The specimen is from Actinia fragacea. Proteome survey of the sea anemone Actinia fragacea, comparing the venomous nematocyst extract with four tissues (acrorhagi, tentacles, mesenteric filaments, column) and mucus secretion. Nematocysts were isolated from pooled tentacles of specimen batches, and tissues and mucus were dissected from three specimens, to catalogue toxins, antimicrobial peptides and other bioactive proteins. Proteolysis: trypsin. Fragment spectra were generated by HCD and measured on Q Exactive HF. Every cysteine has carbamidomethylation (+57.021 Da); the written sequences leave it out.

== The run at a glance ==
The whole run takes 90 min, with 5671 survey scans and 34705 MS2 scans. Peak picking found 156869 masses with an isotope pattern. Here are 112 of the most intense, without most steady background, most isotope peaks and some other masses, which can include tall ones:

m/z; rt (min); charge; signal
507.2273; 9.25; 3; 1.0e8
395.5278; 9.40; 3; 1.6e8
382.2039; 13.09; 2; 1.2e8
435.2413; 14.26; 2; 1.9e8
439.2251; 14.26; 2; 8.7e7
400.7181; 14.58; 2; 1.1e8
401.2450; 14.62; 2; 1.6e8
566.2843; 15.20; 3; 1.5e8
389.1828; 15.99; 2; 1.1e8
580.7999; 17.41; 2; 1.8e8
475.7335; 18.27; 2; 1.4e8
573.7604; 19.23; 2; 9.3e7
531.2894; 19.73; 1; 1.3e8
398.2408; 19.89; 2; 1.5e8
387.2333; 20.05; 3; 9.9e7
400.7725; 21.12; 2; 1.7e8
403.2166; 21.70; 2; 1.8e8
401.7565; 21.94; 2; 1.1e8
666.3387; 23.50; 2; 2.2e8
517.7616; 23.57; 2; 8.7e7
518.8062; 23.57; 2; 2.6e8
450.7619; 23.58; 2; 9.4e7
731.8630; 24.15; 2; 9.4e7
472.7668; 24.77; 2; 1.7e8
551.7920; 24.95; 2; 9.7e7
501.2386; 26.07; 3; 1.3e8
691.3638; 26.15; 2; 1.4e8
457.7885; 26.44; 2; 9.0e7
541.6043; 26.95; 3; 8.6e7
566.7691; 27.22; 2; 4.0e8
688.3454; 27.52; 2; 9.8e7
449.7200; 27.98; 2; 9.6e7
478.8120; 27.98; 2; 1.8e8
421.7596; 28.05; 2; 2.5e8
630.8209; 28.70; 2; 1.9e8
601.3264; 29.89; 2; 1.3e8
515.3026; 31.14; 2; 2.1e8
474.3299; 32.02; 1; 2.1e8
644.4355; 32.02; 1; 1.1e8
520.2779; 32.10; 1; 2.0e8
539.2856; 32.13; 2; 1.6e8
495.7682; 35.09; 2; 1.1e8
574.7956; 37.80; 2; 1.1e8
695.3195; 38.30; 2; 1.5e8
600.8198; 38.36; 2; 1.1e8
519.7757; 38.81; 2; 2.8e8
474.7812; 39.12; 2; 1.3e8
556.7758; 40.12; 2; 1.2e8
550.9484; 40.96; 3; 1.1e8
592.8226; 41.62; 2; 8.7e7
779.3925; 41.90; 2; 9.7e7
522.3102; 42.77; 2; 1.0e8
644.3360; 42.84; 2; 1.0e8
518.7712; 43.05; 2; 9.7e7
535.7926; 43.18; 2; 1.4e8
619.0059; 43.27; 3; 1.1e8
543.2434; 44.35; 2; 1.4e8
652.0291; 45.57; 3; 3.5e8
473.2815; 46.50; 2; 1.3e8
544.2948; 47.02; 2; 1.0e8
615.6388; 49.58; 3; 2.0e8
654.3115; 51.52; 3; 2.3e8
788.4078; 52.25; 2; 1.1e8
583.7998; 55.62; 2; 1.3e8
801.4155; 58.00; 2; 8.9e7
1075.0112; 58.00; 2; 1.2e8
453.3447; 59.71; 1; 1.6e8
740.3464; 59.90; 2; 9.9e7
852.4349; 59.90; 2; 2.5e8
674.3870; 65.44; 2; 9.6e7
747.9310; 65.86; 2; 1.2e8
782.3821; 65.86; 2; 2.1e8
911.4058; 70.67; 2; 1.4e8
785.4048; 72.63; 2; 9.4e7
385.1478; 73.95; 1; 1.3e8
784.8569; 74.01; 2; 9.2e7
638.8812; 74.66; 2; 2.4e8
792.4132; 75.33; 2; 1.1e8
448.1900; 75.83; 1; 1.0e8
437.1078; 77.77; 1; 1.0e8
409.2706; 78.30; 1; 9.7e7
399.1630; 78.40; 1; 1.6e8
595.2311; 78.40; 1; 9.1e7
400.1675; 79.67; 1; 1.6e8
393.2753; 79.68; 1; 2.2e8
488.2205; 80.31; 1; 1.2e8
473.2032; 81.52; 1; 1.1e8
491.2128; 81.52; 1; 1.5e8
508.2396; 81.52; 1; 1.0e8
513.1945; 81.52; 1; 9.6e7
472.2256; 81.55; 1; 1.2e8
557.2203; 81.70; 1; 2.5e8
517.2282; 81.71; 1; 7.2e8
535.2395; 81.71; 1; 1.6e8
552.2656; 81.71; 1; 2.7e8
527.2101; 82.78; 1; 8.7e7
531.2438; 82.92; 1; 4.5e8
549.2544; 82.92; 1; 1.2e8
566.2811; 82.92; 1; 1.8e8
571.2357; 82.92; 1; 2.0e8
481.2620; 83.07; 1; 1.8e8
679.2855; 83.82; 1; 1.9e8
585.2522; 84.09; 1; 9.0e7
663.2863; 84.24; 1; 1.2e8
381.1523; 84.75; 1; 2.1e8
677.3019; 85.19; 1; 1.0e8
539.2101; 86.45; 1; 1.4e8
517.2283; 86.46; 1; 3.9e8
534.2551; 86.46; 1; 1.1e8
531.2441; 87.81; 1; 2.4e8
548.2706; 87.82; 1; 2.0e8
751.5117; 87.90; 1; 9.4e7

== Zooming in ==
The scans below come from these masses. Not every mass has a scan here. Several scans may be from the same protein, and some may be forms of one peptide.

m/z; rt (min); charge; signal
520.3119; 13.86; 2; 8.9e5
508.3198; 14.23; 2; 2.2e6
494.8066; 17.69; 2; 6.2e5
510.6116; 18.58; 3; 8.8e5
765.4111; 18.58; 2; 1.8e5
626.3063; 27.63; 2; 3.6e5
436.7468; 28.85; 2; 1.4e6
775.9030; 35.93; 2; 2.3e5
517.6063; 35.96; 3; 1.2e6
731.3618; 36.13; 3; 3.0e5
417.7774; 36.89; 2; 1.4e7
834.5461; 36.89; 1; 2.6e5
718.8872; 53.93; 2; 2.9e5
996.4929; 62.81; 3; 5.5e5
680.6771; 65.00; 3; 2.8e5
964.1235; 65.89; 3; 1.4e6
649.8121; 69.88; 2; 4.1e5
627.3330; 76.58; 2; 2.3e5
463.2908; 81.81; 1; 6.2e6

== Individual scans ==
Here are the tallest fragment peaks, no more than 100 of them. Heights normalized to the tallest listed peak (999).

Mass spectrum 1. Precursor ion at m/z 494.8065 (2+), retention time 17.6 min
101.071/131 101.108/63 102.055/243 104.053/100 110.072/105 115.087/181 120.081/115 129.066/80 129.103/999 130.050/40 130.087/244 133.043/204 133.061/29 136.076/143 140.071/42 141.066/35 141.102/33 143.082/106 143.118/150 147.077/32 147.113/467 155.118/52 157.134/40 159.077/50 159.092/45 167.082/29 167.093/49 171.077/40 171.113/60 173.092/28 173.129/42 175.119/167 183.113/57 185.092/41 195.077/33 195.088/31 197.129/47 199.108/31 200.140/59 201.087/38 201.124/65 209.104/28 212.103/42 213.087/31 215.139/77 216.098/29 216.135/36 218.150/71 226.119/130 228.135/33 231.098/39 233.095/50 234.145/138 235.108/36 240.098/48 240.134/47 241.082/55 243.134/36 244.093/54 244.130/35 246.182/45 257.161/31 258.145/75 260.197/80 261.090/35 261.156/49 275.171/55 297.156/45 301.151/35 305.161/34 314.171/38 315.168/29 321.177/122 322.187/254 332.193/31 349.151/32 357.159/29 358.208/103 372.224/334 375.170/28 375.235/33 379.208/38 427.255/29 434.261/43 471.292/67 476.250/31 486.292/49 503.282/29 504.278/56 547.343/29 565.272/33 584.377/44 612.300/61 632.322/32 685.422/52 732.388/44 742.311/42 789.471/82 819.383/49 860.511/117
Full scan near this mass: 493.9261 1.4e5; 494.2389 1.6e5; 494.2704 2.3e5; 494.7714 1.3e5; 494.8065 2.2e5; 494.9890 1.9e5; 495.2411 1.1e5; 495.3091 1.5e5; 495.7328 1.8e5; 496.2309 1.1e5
Assigned peaks:
| m/z | ion |
|---|---|
| 101.108 | a1 |
| 102.055 | imm(E) |
| 129.103 | y1-18 |
| 130.087 | y1-17 |
| 147.113 | y1 |
| 183.113 | b2-17 |
| 200.140 | b2 |
| 216.135 | y2-18 |
| 234.145 | y2 |
| 321.177 | y3 |
| 434.261 | y4 |
| 486.292 | precursor-17^2 |
| 547.343 | y5 |
| 789.471 | y7 |
| 860.511 | y8 |
First choice: KAELLISSK 0.99
Protein: Insulin-like growth factor 2 mRNA-binding protein 2 isoform X1 (LOC116301827, A0A6P8IJ46, Actinia tenebrosa)

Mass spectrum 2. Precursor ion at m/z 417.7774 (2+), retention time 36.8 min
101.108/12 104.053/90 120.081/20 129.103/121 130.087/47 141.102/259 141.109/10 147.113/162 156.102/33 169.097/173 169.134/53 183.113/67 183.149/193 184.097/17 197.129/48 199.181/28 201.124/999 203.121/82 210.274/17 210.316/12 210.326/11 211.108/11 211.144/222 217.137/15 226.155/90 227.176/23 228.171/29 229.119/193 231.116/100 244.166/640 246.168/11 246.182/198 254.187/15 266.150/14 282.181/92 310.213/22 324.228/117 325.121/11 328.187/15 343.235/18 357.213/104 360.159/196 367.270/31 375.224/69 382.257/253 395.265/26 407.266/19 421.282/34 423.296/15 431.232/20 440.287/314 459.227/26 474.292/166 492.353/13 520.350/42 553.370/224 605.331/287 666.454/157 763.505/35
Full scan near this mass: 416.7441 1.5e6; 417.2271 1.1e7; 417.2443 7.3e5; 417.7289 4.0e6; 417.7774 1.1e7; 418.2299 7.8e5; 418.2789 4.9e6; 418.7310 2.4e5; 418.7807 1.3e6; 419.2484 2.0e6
Assigned peaks:
| m/z | ion |
|---|---|
| 101.108 | imm(K) |
| 129.103 | y1-18 |
| 130.087 | y1-17 |
| 141.102 | a2 |
| 147.113 | y1 |
| 169.097 | b2 |
| 226.155 | y2-18 |
| 244.166 | y2 |
| 254.187 | a3 |
| 282.181 | b3 |
| 310.213 | int IPV |
| 324.228 | int PII |
| 343.235 | y3 |
| 367.270 | a4 |
| 382.257 | y7^2 |
| 395.265 | b4 |
| 407.266 | int IPVP |
| 421.282 | int PIIP |
| 423.296 | int IIPV |
| 440.287 | y4 |
| 520.350 | int PIIPV |
| 553.370 | y5 |
| 666.454 | y6 |
| 763.505 | y7 |
First choice: APIIPVPK 0.99
Protein: Drebrin-like protein B (LOC116297894, A0A6P8I2N6, Actinia tenebrosa)

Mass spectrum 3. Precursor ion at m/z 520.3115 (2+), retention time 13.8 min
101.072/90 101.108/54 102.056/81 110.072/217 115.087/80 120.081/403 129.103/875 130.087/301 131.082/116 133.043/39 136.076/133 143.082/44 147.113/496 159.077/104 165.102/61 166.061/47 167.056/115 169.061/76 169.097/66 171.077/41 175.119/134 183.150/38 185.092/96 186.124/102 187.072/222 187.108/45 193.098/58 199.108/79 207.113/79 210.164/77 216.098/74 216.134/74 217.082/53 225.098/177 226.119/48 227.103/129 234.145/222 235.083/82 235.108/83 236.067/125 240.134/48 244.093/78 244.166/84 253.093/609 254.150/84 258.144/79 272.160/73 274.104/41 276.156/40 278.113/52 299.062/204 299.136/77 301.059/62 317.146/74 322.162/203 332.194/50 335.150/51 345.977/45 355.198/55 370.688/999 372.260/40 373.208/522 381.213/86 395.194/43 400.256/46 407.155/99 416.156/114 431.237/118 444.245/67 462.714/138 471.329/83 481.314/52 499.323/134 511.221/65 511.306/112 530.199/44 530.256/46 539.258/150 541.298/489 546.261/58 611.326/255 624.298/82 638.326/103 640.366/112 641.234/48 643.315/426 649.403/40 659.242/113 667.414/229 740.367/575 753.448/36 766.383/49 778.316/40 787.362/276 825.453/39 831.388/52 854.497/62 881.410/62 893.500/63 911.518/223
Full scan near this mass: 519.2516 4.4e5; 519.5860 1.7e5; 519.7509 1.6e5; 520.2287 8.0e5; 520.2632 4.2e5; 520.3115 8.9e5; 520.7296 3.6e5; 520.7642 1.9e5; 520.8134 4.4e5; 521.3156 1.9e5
Assigned peaks:
| m/z | ion |
|---|---|
| 101.108 | a1 |
| 102.056 | imm(E) |
| 129.103 | y1-18 |
| 130.087 | y1-17 |
| 147.113 | y1 |
| 169.097 | b2-17 |
| 186.124 | b2 |
| 254.150 | int GTI-18 |
| 258.144 | y2-18 |
| 272.160 | int GTI |
| 276.156 | y2 |
| 355.198 | y3-18 |
| 372.260 | a4 |
| 373.208 | y3 |
| 395.194 | int PAPE |
| 400.256 | b4 |
| 444.245 | y4 |
| 471.329 | a5 |
| 481.314 | b5-18 |
| 499.323 | b5 |
| 511.306 | precursor-18^2 |
| 541.298 | y5 |
| 640.366 | y6 |
| 649.403 | b7-18 |
| 667.414 | b7 |
| 753.448 | y7 |
| 854.497 | y8 |
| 893.500 | b9 |
| 911.518 | y9 |
First choice: KGTIVPAPEK 0.99
Protein: ATP-citrate synthase (LOC116302957, A0A6P8IMK3, Actinia tenebrosa)
Probable second peptide in the scan: DHYNEFSK/2 at m/z 520.23, with y2 234.145, b2 253.093, y3 381.213, b3 416.156, b4 530.199, y5 624.298, b5 659.242, y6 787.362

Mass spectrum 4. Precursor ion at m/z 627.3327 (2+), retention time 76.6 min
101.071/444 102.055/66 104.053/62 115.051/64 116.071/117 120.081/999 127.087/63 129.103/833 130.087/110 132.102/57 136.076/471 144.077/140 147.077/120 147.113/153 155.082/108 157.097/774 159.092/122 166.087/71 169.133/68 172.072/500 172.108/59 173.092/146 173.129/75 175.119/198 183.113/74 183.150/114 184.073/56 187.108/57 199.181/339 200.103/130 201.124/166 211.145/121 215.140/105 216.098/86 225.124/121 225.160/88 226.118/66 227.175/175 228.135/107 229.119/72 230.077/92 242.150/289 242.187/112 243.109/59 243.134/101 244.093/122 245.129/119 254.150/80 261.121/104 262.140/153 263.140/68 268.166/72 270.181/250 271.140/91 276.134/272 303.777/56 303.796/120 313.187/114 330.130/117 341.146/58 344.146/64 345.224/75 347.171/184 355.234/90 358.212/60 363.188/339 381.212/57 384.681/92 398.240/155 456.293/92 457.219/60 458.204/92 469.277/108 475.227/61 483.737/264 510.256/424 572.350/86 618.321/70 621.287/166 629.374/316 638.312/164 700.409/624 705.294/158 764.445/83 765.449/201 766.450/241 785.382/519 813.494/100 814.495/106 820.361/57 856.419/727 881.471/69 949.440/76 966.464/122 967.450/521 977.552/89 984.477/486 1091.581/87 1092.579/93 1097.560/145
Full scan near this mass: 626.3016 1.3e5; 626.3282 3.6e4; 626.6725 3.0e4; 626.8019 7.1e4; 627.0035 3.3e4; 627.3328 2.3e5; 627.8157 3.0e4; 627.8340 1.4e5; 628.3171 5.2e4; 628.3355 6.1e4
Assigned peaks:
| m/z | ion |
|---|---|
| 101.071 | imm(Q) |
| 120.081 | imm(F) |
| 129.103 | a1 |
| 130.087 | y1-17 |
| 147.113 | y1 |
| 157.097 | b1 |
| 172.108 | int QA-28 |
| 200.103 | int QA |
| 242.150 | int IQ |
| 242.187 | a2 |
| 262.140 | y2 |
| 270.181 | b2 |
| 276.134 | int FQ |
| 313.187 | int IQA |
| 347.171 | int QAF |
| 363.188 | y3 |
| 381.212 | b3-17 |
| 384.681 | y6-17^2 |
| 398.240 | b3 |
| 469.277 | b4 |
| 475.227 | int QAFQ |
| 483.737 | y8-18^2 |
| 510.256 | y4 |
| 618.321 | precursor-18^2 |
| 621.287 | y5-17 |
| 638.312 | y5 |
| 785.382 | y6 |
| 856.419 | y7 |
| 966.464 | y8-18 |
| 967.450 | y8-17 |
| 984.477 | y8 |
| 1097.560 | y9 |
First choice: [+43.0058]-LIQAFQFTDK 0.85
Protein: thioredoxin-dependent peroxiredoxin (LOC116290923, A0A6P8HMN3, Actinia tenebrosa)

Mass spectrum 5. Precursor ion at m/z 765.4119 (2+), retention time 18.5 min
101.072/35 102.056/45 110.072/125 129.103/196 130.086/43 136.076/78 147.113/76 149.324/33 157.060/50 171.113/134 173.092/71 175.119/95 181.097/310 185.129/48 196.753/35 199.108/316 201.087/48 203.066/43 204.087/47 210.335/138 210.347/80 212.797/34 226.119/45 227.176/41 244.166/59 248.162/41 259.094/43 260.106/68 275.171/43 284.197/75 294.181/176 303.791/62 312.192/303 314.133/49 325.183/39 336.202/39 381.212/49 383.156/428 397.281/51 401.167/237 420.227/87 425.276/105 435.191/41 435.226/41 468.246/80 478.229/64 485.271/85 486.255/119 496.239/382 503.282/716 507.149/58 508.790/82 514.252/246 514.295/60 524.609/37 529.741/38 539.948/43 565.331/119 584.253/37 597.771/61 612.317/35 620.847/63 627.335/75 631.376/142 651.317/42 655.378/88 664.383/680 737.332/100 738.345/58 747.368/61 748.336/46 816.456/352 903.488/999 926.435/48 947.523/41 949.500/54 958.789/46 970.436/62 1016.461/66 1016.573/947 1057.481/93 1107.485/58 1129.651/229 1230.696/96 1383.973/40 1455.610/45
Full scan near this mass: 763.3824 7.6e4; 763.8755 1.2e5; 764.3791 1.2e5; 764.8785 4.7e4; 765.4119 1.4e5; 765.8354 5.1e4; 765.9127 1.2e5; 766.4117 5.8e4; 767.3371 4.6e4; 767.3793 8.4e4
Assigned peaks:
| m/z | ion |
|---|---|
| 101.072 | imm(Q) |
| 129.103 | y1-18 |
| 130.086 | y1-17 |
| 147.113 | y1 |
| 171.113 | int PT-28 |
| 181.097 | int PT-18 |
| 199.108 | int PT |
| 203.066 | b2 |
| 227.176 | int II |
| 248.162 | y2 |
| 294.181 | int PTI-18 |
| 312.192 | int PTI |
| 314.133 | int DPT |
| 383.156 | b4-18 |
| 401.167 | b4 |
| 425.276 | int PTII |
| 485.271 | y5-18 |
| 486.255 | y5-17 |
| 496.239 | b5-18 |
| 503.282 | y5 |
| 508.790 | y10^2 |
| 514.252 | b5 |
| 565.331 | y11^2 |
| 627.335 | b6 |
| 631.376 | y6 |
| 655.378 | y13-18^2 |
| 664.383 | y13^2 |
| 816.456 | y8 |
| 903.488 | y9 |
| 1016.573 | y10 |
| 1129.651 | y11 |
| 1230.696 | y12 |
First choice: SDPTIISGQKPGTTK 0.99
Protein: Ras-related protein Rab-3-like (LOC116298176, A0A6P8IC04, Actinia tenebrosa)

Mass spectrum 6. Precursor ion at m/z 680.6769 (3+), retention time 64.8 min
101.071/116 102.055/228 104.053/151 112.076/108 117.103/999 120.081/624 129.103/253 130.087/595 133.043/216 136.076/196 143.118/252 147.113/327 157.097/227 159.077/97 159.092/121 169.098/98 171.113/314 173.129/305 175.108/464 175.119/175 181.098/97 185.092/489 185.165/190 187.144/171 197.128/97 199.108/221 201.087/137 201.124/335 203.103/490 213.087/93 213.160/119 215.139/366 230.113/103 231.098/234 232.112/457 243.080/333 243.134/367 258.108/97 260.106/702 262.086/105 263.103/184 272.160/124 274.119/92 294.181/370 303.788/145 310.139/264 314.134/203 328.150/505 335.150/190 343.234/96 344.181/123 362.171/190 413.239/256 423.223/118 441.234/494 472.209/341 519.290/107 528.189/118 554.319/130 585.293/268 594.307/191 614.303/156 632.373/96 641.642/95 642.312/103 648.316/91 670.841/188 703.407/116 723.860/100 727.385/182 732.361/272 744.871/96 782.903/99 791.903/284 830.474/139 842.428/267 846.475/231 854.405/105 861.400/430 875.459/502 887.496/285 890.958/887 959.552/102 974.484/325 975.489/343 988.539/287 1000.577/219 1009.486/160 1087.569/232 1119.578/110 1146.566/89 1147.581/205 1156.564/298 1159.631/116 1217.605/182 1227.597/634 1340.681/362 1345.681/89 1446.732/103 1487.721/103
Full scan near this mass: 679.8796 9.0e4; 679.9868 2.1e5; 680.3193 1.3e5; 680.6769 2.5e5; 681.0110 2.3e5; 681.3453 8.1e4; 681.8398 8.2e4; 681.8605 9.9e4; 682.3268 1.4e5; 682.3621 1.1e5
Assigned peaks:
| m/z | ion |
|---|---|
| 102.055 | imm(E) |
| 120.081 | imm(F) |
| 129.103 | y1-18 |
| 130.087 | y1-17 |
| 133.043 | imm(C(cam)) |
| 147.113 | y1 |
| 232.112 | a2 |
| 260.106 | b2 |
| 294.181 | y2 |
| 310.139 | int PTE-18 |
| 328.150 | int PTE |
| 344.181 | int TEI |
| 423.223 | y3 |
| 441.234 | int PTEI |
| 554.319 | int PTEII |
| 594.307 | y15^3 |
| 614.303 | y10^2 |
| 670.841 | y11^2 |
| 727.385 | y12^2 |
| 744.871 | b13^2 |
| 782.903 | y13-18^2 |
| 791.903 | y13^2 |
| 842.428 | y14^2 |
| 890.958 | y15^2 |
| 1009.486 | y8 |
| 1156.564 | y9 |
| 1227.597 | y10 |
| 1340.681 | y11 |
First choice: VCPTEIIAFSDRVEEFK 0.99
Protein: thioredoxin-dependent peroxiredoxin (LOC116290923, A0A6P8HMN3, Actinia tenebrosa)

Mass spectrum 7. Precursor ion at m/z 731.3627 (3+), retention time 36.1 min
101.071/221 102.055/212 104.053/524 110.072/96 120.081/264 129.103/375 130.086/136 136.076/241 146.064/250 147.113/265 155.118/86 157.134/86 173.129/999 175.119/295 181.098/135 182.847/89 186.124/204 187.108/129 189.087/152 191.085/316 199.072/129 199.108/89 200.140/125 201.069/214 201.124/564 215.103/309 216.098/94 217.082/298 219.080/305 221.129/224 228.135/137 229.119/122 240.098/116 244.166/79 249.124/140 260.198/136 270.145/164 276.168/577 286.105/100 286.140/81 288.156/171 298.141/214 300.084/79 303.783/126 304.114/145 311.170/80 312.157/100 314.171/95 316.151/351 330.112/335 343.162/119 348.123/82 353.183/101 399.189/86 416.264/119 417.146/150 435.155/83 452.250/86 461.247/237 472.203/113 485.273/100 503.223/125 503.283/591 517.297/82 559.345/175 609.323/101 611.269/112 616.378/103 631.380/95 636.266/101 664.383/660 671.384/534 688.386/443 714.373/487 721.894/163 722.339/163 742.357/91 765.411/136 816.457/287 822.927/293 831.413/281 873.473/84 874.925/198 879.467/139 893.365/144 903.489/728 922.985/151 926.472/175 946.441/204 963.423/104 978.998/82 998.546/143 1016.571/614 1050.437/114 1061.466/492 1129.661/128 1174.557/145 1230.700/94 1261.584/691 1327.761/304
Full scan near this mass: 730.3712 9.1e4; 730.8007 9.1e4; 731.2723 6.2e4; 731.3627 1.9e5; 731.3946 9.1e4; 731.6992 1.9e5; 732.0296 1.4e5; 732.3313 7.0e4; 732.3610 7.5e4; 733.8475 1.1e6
Compared with scan 5, the neutral mass is about 662.26 Da heavier. Shared peaks include scan 5's y5, y6, y8, y9, y10, y11, y12 and y13^2.
Assigned peaks:
| m/z | ion |
|---|---|
| 101.071 | imm(Q) |
| 102.055 | imm(E) |
| 104.053 | imm(M) |
| 129.103 | y1-18 |
| 130.086 | y1-17 |
| 147.113 | y1 |
| 191.085 | a2 |
| 201.069 | b2-18 |
| 219.080 | b2 |
| 286.105 | int SES-18 |
| 298.141 | int SLD-18 |
| 304.114 | int SES |
| 316.151 | int SLD |
| 330.112 | b3-18 |
| 348.123 | b3 |
| 417.146 | b4-18 |
| 435.155 | b4 |
| 452.250 | y9^2 |
| 485.273 | y5-18 |
| 503.283 | y5 |
| 631.380 | y6 |
| 664.383 | y13^2 |
| 721.894 | y14^2 |
| 765.411 | y15^2 |
| 816.457 | y8 |
| 822.927 | y16^2 |
| 879.467 | y17^2 |
| 903.489 | y9 |
| 922.985 | y18^2 |
| 978.998 | y19-17^2 |
| 1016.571 | y10 |
| 1129.661 | y11 |
| 1230.700 | y12 |
| 1327.761 | y13 |
First choice: MSESLDSDPTIISGQKPGTTK 0.99
Protein: Ras-related protein Rab-3-like (LOC116298176, A0A6P8IC04, Actinia tenebrosa)

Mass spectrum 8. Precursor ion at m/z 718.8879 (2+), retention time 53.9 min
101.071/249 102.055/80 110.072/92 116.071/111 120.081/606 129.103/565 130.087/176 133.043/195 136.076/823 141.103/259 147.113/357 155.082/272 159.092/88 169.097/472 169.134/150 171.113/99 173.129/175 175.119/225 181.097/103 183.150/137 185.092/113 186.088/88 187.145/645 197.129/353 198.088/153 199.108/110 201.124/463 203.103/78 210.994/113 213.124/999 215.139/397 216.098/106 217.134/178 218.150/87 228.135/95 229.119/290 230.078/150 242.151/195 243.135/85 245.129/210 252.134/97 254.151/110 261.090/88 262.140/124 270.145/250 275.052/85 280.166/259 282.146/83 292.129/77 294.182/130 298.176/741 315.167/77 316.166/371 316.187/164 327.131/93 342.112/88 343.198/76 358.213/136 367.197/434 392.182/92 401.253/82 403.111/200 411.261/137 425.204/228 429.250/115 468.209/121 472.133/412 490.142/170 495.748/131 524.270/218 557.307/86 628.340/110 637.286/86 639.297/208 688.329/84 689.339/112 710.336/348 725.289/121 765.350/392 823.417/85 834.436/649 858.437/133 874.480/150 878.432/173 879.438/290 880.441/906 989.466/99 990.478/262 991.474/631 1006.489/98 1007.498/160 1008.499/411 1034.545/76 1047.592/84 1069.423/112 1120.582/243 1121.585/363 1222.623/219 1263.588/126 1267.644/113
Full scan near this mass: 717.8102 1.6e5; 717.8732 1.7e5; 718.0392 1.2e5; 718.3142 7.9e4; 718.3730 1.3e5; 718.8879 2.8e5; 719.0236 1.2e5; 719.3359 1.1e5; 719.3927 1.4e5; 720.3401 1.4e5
Assigned peaks:
| m/z | ion |
|---|---|
| 101.071 | imm(Q) |
| 129.103 | y1-18 |
| 130.087 | y1-17 |
| 136.076 | imm(Y) |
| 147.113 | y1 |
| 187.145 | a2 |
| 197.129 | b2-18 |
| 215.139 | b2 |
| 242.151 | int GIA |
| 262.140 | y2 |
| 298.176 | b3-18 |
| 316.187 | b3 |
| 343.198 | int TIQ |
| 411.261 | b4-18 |
| 425.204 | y3 |
| 495.748 | y9-18^2 |
| 524.270 | y4 |
| 639.297 | y5 |
| 710.336 | y6 |
| 823.417 | y7 |
| 880.441 | y8 |
| 991.474 | y9-17 |
| 1008.499 | y9 |
| 1121.585 | y10 |
| 1222.623 | y11 |
First choice: LTTIQGIADVYDK 0.99
Protein: Eukaryotic translation initiation factor 1-like (LOC116301797, A0A6P8IJ77, Actinia tenebrosa)

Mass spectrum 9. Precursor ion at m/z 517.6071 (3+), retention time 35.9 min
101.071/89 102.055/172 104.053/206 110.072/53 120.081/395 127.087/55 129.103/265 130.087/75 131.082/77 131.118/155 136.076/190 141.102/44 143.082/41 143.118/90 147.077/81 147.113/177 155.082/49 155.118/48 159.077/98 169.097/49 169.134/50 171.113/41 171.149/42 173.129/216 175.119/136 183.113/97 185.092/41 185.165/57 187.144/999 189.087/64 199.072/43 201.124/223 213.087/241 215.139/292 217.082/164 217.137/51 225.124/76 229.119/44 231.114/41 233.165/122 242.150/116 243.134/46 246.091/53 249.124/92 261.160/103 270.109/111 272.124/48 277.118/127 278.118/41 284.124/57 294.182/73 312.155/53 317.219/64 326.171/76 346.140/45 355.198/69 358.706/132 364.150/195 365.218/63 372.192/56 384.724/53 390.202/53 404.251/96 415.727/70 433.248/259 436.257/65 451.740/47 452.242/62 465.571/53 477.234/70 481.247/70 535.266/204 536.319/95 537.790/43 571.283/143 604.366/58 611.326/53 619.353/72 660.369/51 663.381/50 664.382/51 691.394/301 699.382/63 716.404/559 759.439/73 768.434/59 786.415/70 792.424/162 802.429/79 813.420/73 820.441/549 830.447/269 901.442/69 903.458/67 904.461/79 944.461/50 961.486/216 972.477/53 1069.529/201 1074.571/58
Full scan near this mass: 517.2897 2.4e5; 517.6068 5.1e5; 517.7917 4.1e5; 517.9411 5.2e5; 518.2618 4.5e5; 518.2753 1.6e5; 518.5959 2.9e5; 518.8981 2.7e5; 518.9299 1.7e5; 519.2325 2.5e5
Assigned peaks:
| m/z | ion |
|---|---|
| 102.055 | imm(E) |
| 104.053 | imm(M) |
| 120.081 | imm(F) |
| 173.129 | a2 |
| 175.119 | y1 |
| 183.113 | b2-18 |
| 201.124 | b2 |
| 312.155 | b3-18 |
| 346.140 | int SEF-18 |
| 358.706 | y6^2 |
| 364.150 | int SEF |
| 372.192 | int EFL-18 |
| 390.202 | int EFL |
| 415.727 | y7^2 |
| 477.234 | b4 |
| 481.247 | y8^2 |
| 537.790 | y9^2 |
| 611.326 | y10^2 |
| 619.353 | y5 |
| 699.382 | y6-17 |
| 716.404 | y6 |
| 813.420 | y7-17 |
| 830.447 | y7 |
| 944.461 | y8-17 |
| 961.486 | y8 |
| 1074.571 | y9 |
First choice: LSEFLMNPTTNKR 0.99
Protein: Oligomycin sensitivity conferral protein (LOC116305289, A0A6P8IVB4, Actinia tenebrosa)

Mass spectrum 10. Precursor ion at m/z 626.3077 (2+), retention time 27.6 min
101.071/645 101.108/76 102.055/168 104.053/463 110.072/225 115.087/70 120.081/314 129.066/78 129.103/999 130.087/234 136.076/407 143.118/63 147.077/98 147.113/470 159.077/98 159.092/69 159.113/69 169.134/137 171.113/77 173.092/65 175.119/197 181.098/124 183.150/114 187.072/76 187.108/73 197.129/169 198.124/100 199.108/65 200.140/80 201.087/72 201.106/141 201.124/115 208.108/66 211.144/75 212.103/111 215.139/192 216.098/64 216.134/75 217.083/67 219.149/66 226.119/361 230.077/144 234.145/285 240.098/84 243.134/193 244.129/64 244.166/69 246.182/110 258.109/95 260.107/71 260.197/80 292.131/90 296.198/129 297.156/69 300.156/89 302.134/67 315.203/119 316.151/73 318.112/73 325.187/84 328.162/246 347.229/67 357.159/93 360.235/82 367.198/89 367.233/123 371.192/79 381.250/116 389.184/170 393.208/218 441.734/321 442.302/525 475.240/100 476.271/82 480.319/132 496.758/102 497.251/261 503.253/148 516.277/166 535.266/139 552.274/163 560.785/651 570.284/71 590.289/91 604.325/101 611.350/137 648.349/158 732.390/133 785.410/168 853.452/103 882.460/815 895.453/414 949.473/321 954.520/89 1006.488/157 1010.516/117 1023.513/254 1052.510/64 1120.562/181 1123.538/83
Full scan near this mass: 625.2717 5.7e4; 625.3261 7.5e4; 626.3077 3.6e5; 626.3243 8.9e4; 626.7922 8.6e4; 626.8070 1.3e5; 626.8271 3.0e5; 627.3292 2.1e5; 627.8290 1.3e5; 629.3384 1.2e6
Assigned peaks:
| m/z | ion |
|---|---|
| 101.071 | imm(Q) |
| 101.108 | imm(K) |
| 102.055 | imm(E) |
| 104.053 | imm(M) |
| 129.103 | y1-18 |
| 130.087 | y1-17 |
| 136.076 | imm(Y) |
| 147.113 | y1 |
| 201.106 | a2 |
| 216.134 | y2-18 |
| 234.145 | y2 |
| 347.229 | y3 |
| 357.159 | b3 |
| 371.192 | int QEL |
| 389.184 | int PQY |
| 476.271 | y4 |
| 503.253 | y8-18^2 |
| 552.274 | y9-17^2 |
| 560.785 | y9^2 |
| 604.325 | y5 |
| 732.390 | y6 |
| 895.453 | y7 |
| 1006.488 | y8-17 |
| 1023.513 | y8 |
| 1120.562 | y9 |
First choice: MPQYQQELSK 0.99
Protein: Syntaxin-binding protein 1-like isoform X1 (LOC116303454, A0A6P8IPR0, Actinia tenebrosa)

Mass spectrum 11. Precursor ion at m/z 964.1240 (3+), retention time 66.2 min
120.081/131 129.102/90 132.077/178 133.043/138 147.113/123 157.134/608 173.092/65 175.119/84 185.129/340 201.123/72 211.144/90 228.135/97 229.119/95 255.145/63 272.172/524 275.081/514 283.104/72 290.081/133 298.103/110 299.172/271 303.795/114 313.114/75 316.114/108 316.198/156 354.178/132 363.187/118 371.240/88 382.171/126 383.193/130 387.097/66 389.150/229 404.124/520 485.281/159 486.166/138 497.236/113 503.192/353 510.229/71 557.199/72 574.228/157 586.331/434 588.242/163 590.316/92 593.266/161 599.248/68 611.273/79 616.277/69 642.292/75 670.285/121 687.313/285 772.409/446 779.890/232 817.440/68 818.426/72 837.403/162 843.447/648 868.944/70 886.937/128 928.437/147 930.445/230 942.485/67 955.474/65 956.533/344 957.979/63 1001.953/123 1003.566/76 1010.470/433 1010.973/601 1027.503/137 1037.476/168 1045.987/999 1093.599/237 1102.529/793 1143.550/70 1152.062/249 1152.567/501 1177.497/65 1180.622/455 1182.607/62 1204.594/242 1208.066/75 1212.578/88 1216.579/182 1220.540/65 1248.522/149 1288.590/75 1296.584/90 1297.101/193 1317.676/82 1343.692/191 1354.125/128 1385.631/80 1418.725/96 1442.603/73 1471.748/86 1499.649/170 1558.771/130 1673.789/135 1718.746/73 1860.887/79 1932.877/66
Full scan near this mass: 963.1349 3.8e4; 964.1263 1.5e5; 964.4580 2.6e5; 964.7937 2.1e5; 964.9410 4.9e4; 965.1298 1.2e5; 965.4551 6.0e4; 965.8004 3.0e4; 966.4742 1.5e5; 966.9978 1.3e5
Assigned peaks:
| m/z | ion |
|---|---|
| 133.043 | imm(C(cam)) |
| 157.134 | a2 |
| 175.119 | y1 |
| 185.129 | b2 |
| 201.123 | int EV-28 |
| 228.135 | int IN |
| 229.119 | int EV |
| 255.145 | y2-17 |
| 272.172 | y2 |
| 275.081 | int NC |
| 290.081 | int CE |
| 299.172 | b3 |
| 371.240 | y3 |
| 389.150 | int CEV |
| 404.124 | int NCE |
| 485.281 | y4 |
| 503.192 | int NCEV |
| 586.331 | y5 |
| 588.242 | b5 |
| 670.285 | b6-17 |
| 687.313 | b6 |
| 772.409 | y6 |
| 779.890 | y13^2 |
| 837.403 | y14^2 |
| 843.447 | y7 |
| 886.937 | y15^2 |
| 930.445 | y16^2 |
| 956.533 | y8 |
| 1001.953 | y17-17^2 |
| 1010.470 | y17^2 |
| 1010.973 | y17^2 isotope |
| 1037.476 | y18-17^2 |
| 1045.987 | y18^2 |
| 1093.599 | y9 |
| 1102.529 | y19^2 |
| 1143.550 | y20-17^2 |
| 1152.062 | y20^2 |
| 1152.567 | y20^2 isotope |
| 1180.622 | y10 |
| 1208.066 | y21-17^2 |
| 1216.579 | y21^2 |
| 1296.584 | y22^2 |
| 1343.692 | y11 |
| 1471.748 | y12 |
| 1558.771 | y13 |
| 1673.789 | y14 |
First choice: AINCEVIACSVDSQYSHLAWTNVPR 0.99
Protein: thioredoxin-dependent peroxiredoxin (LOC116290923, A0A6P8HMN3, Actinia tenebrosa)

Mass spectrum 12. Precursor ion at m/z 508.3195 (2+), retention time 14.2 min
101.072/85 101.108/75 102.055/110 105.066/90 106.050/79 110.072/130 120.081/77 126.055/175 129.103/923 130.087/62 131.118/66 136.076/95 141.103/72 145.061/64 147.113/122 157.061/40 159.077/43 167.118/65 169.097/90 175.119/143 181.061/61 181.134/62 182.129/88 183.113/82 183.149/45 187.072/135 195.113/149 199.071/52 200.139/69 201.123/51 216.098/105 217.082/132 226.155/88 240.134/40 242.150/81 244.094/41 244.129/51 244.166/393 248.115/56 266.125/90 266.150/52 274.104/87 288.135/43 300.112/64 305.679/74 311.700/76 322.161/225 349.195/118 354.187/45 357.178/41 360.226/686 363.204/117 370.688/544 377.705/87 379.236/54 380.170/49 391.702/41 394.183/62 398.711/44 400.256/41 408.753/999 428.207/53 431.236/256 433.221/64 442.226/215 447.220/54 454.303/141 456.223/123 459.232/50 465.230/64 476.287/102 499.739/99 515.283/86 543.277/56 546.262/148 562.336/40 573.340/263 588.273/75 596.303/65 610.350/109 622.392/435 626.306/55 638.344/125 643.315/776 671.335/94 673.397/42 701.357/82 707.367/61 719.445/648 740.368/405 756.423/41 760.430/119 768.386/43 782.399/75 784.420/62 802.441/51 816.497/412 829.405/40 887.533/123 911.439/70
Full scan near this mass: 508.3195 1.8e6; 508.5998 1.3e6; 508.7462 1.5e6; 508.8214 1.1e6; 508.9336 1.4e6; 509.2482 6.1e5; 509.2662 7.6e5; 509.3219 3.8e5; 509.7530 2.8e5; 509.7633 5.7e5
Assigned peaks:
| m/z | ion |
|---|---|
| 101.108 | a1 |
| 129.103 | y1-18 |
| 130.087 | y1-17 |
| 147.113 | y1 |
| 182.129 | b2-18 |
| 183.113 | b2-17 |
| 200.139 | b2 |
| 226.155 | y2-18 |
| 244.166 | y2 |
| 266.150 | int APP |
| 311.700 | y6^2 |
| 360.226 | y7^2 |
| 363.204 | int APPP |
| 379.236 | int PAPL |
| 408.753 | y8^2 |
| 454.303 | y4 |
| 476.287 | int PPAPL |
| 562.336 | b6 |
| 573.340 | int PPPAPL |
| 622.392 | y6 |
| 719.445 | y7 |
| 816.497 | y8 |
| 887.533 | y9 |
First choice: KAPPPAPLPK 0.99
Protein: Drebrin-like protein B (LOC116297894, A0A6P8I2N6, Actinia tenebrosa)

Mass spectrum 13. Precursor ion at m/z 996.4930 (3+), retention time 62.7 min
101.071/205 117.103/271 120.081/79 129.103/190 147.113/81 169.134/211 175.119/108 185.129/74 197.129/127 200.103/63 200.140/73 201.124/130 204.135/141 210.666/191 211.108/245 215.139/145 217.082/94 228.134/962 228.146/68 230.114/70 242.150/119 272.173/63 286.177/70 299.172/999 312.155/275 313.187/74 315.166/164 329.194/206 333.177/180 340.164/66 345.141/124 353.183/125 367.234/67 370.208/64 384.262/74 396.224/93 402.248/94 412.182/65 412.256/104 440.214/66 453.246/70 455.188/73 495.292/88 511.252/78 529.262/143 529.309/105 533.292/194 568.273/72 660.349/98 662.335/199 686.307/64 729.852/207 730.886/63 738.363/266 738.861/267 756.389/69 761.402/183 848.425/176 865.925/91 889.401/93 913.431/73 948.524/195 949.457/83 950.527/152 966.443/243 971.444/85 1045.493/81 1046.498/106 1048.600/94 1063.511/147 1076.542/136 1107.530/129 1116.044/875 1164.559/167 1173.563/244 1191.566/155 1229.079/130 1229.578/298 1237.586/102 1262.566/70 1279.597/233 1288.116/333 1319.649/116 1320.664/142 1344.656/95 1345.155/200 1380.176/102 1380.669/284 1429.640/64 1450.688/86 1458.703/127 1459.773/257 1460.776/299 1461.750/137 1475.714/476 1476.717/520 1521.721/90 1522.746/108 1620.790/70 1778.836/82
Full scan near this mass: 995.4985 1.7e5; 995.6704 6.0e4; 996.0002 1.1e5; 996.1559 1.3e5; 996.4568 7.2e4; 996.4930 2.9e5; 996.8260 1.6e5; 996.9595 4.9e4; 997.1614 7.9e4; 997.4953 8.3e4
Assigned peaks:
| m/z | ion |
|---|---|
| 101.071 | imm(Q) |
| 129.103 | y1-18 |
| 147.113 | y1 |
| 185.129 | int AL |
| 197.129 | int LT-18 |
| 200.103 | int QA |
| 200.140 | a2 |
| 201.124 | int TV |
| 204.135 | y2 |
| 211.108 | b2-17 |
| 215.139 | int LT |
| 217.082 | int SE |
| 228.134 | b2 |
| 230.114 | int TQ |
| 242.150 | int QI |
| 286.177 | int ALT |
| 299.172 | b3 |
| 313.187 | int QAL |
| 315.166 | y3-18 |
| 333.177 | y3 |
| 340.164 | int PNQ |
| 345.141 | int TQD |
| 370.208 | int QIQ |
| 384.262 | a4 |
| 412.256 | b4 |
| 453.246 | int PNQI |
| 455.188 | int QDPN |
| 495.292 | b5-18 |
| 533.292 | y5 |
| 662.335 | y6 |
| 756.389 | b7 |
| 761.402 | y7 |
| 1076.542 | y10 |
| 1107.530 | y20-17^2 |
| 1116.044 | y20^2 |
| 1164.559 | y21-18^2 |
| 1173.563 | y21^2 |
| 1191.566 | y11 |
| 1229.079 | y22-17^2 |
| 1229.578 | y22-17^2 isotope |
| 1237.586 | y22^2 |
| 1279.597 | y23-17^2 |
| 1288.116 | y23^2 |
| 1344.656 | y24^2 |
| 1345.155 | y24^2 isotope |
| 1380.176 | y25^2 |
| 1380.669 | y25^2 isotope |
| 1778.836 | y16 |
First choice: VQALTQDPNQIQEAMKDSEVVETVEGK at M+1 0.99
Protein: La-related protein 1B-like (LOC116291868, A0A6P8HJB4, Actinia tenebrosa)

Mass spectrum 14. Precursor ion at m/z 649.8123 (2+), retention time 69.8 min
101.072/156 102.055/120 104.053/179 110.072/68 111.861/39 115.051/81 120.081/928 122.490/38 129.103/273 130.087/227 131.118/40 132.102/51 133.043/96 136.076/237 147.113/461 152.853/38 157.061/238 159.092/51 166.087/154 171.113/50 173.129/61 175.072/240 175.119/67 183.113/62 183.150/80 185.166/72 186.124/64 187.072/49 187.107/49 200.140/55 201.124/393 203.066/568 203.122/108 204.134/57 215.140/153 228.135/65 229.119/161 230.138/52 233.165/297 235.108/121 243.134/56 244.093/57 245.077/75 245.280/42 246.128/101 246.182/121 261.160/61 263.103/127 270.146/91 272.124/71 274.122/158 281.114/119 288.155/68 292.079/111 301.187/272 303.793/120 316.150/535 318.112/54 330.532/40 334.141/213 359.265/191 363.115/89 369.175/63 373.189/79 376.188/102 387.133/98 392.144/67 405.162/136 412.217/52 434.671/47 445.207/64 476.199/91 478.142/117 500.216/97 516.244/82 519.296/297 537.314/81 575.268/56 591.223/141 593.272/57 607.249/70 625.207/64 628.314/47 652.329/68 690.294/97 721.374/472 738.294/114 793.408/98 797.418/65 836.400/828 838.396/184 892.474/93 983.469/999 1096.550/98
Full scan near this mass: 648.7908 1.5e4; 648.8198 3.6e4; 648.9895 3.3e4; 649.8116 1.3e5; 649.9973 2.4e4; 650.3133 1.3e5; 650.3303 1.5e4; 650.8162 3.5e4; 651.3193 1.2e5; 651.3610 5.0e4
Assigned peaks:
| m/z | ion |
|---|---|
| 104.053 | imm(M) |
| 120.081 | imm(F) |
| 129.103 | y1-18 |
| 130.087 | y1-17 |
| 133.043 | imm(C(cam)) |
| 147.113 | y1 |
| 175.072 | a2 |
| 187.072 | int DA |
| 201.124 | int DI-28 |
| 203.066 | b2 |
| 229.119 | int DI |
| 233.165 | int IF-28 |
| 235.108 | int FD-28 |
| 246.128 | int CL-28 |
| 246.182 | y2 |
| 261.160 | int IF |
| 263.103 | int FD |
| 274.122 | int CL |
| 288.155 | a3 |
| 292.079 | int MC |
| 316.150 | b3 |
| 318.112 | int DAM |
| 334.141 | int FDA |
| 359.265 | y3 |
| 363.115 | int AMC |
| 373.189 | int CLV |
| 376.188 | int DIF |
| 405.162 | int MCL |
| 445.207 | b4-18 |
| 476.199 | int AMCL |
| 478.142 | int DAMC |
| 519.296 | y4 |
| 721.374 | y6 |
| 836.400 | y7 |
| 983.469 | y8 |
| 1096.550 | y9 |
First choice: SDIFDAMCLVK 0.99
Protein: cAMP-dependent protein kinase type I-alpha regulatory subunit-like (LOC116297258, A0A6P8I9I1, Actinia tenebrosa)

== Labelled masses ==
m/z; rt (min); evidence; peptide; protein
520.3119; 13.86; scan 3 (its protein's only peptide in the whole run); KGTIVPAPEK; ATP-citrate synthase (A0A6P8IMK3) (rests on one peptide)
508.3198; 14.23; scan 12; KAPPPAPLPK; Drebrin-like protein B (A0A6P8I2N6)
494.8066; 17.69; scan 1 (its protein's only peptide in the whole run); KAELLISSK; Insulin-like growth factor 2 mRNA-binding protein 2 isoform X1 (A0A6P8IJ46) (rests on one peptide)
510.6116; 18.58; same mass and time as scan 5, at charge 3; SDPTIISGQKPGTTK; Ras-related protein Rab-3-like (A0A6P8IC04)
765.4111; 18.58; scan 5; SDPTIISGQKPGTTK; Ras-related protein Rab-3-like (A0A6P8IC04)
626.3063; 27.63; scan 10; MPQYQQELSK; Syntaxin-binding protein 1-like isoform X1 (A0A6P8IPR0)
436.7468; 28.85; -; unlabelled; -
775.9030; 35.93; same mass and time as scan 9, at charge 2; LSEFLMNPTTNKR; Oligomycin sensitivity conferral protein (A0A6P8IVB4)
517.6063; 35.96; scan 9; LSEFLMNPTTNKR; Oligomycin sensitivity conferral protein (A0A6P8IVB4)
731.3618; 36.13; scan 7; MSESLDSDPTIISGQKPGTTK; Ras-related protein Rab-3-like (A0A6P8IC04)
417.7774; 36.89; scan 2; APIIPVPK; Drebrin-like protein B (A0A6P8I2N6)
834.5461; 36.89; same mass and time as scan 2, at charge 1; APIIPVPK; Drebrin-like protein B (A0A6P8I2N6)
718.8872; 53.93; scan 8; LTTIQGIADVYDK; Eukaryotic translation initiation factor 1-like (A0A6P8IJ77)
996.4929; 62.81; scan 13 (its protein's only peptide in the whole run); VQALTQDPNQIQEAMKDSEVVETVEGK at M+1; La-related protein 1B-like (A0A6P8HJB4) (rests on one peptide)
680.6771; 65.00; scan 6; VCPTEIIAFSDRVEEFK; thioredoxin-dependent peroxiredoxin (A0A6P8HMN3)
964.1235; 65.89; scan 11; AINCEVIACSVDSQYSHLAWTNVPR; thioredoxin-dependent peroxiredoxin (A0A6P8HMN3)
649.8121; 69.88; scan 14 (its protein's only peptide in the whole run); SDIFDAMCLVK; cAMP-dependent protein kinase type I-alpha regulatory subunit-like (A0A6P8I9I1) (rests on one peptide)
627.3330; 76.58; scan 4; [+43.0058]-LIQAFQFTDK; thioredoxin-dependent peroxiredoxin (A0A6P8HMN3)
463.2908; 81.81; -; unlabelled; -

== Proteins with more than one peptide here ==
- Scans 2 and 12: 2 peptides of Drebrin-like protein B (LOC116297894, A0A6P8I2N6, Actinia tenebrosa). These scans cover residues 298-307 and 359-366 of its 594 residues.
- Scans 4, 6 and 11: 3 peptides of thioredoxin-dependent peroxiredoxin (LOC116290923, A0A6P8HMN3, Actinia tenebrosa). These scans cover residues 96-137 and 204-213 of its 244 residues.
- Scans 5 and 7: 2 peptides of Ras-related protein Rab-3-like (LOC116298176, A0A6P8IC04, Actinia tenebrosa). These scans cover residues 186-206 of its 221 residues.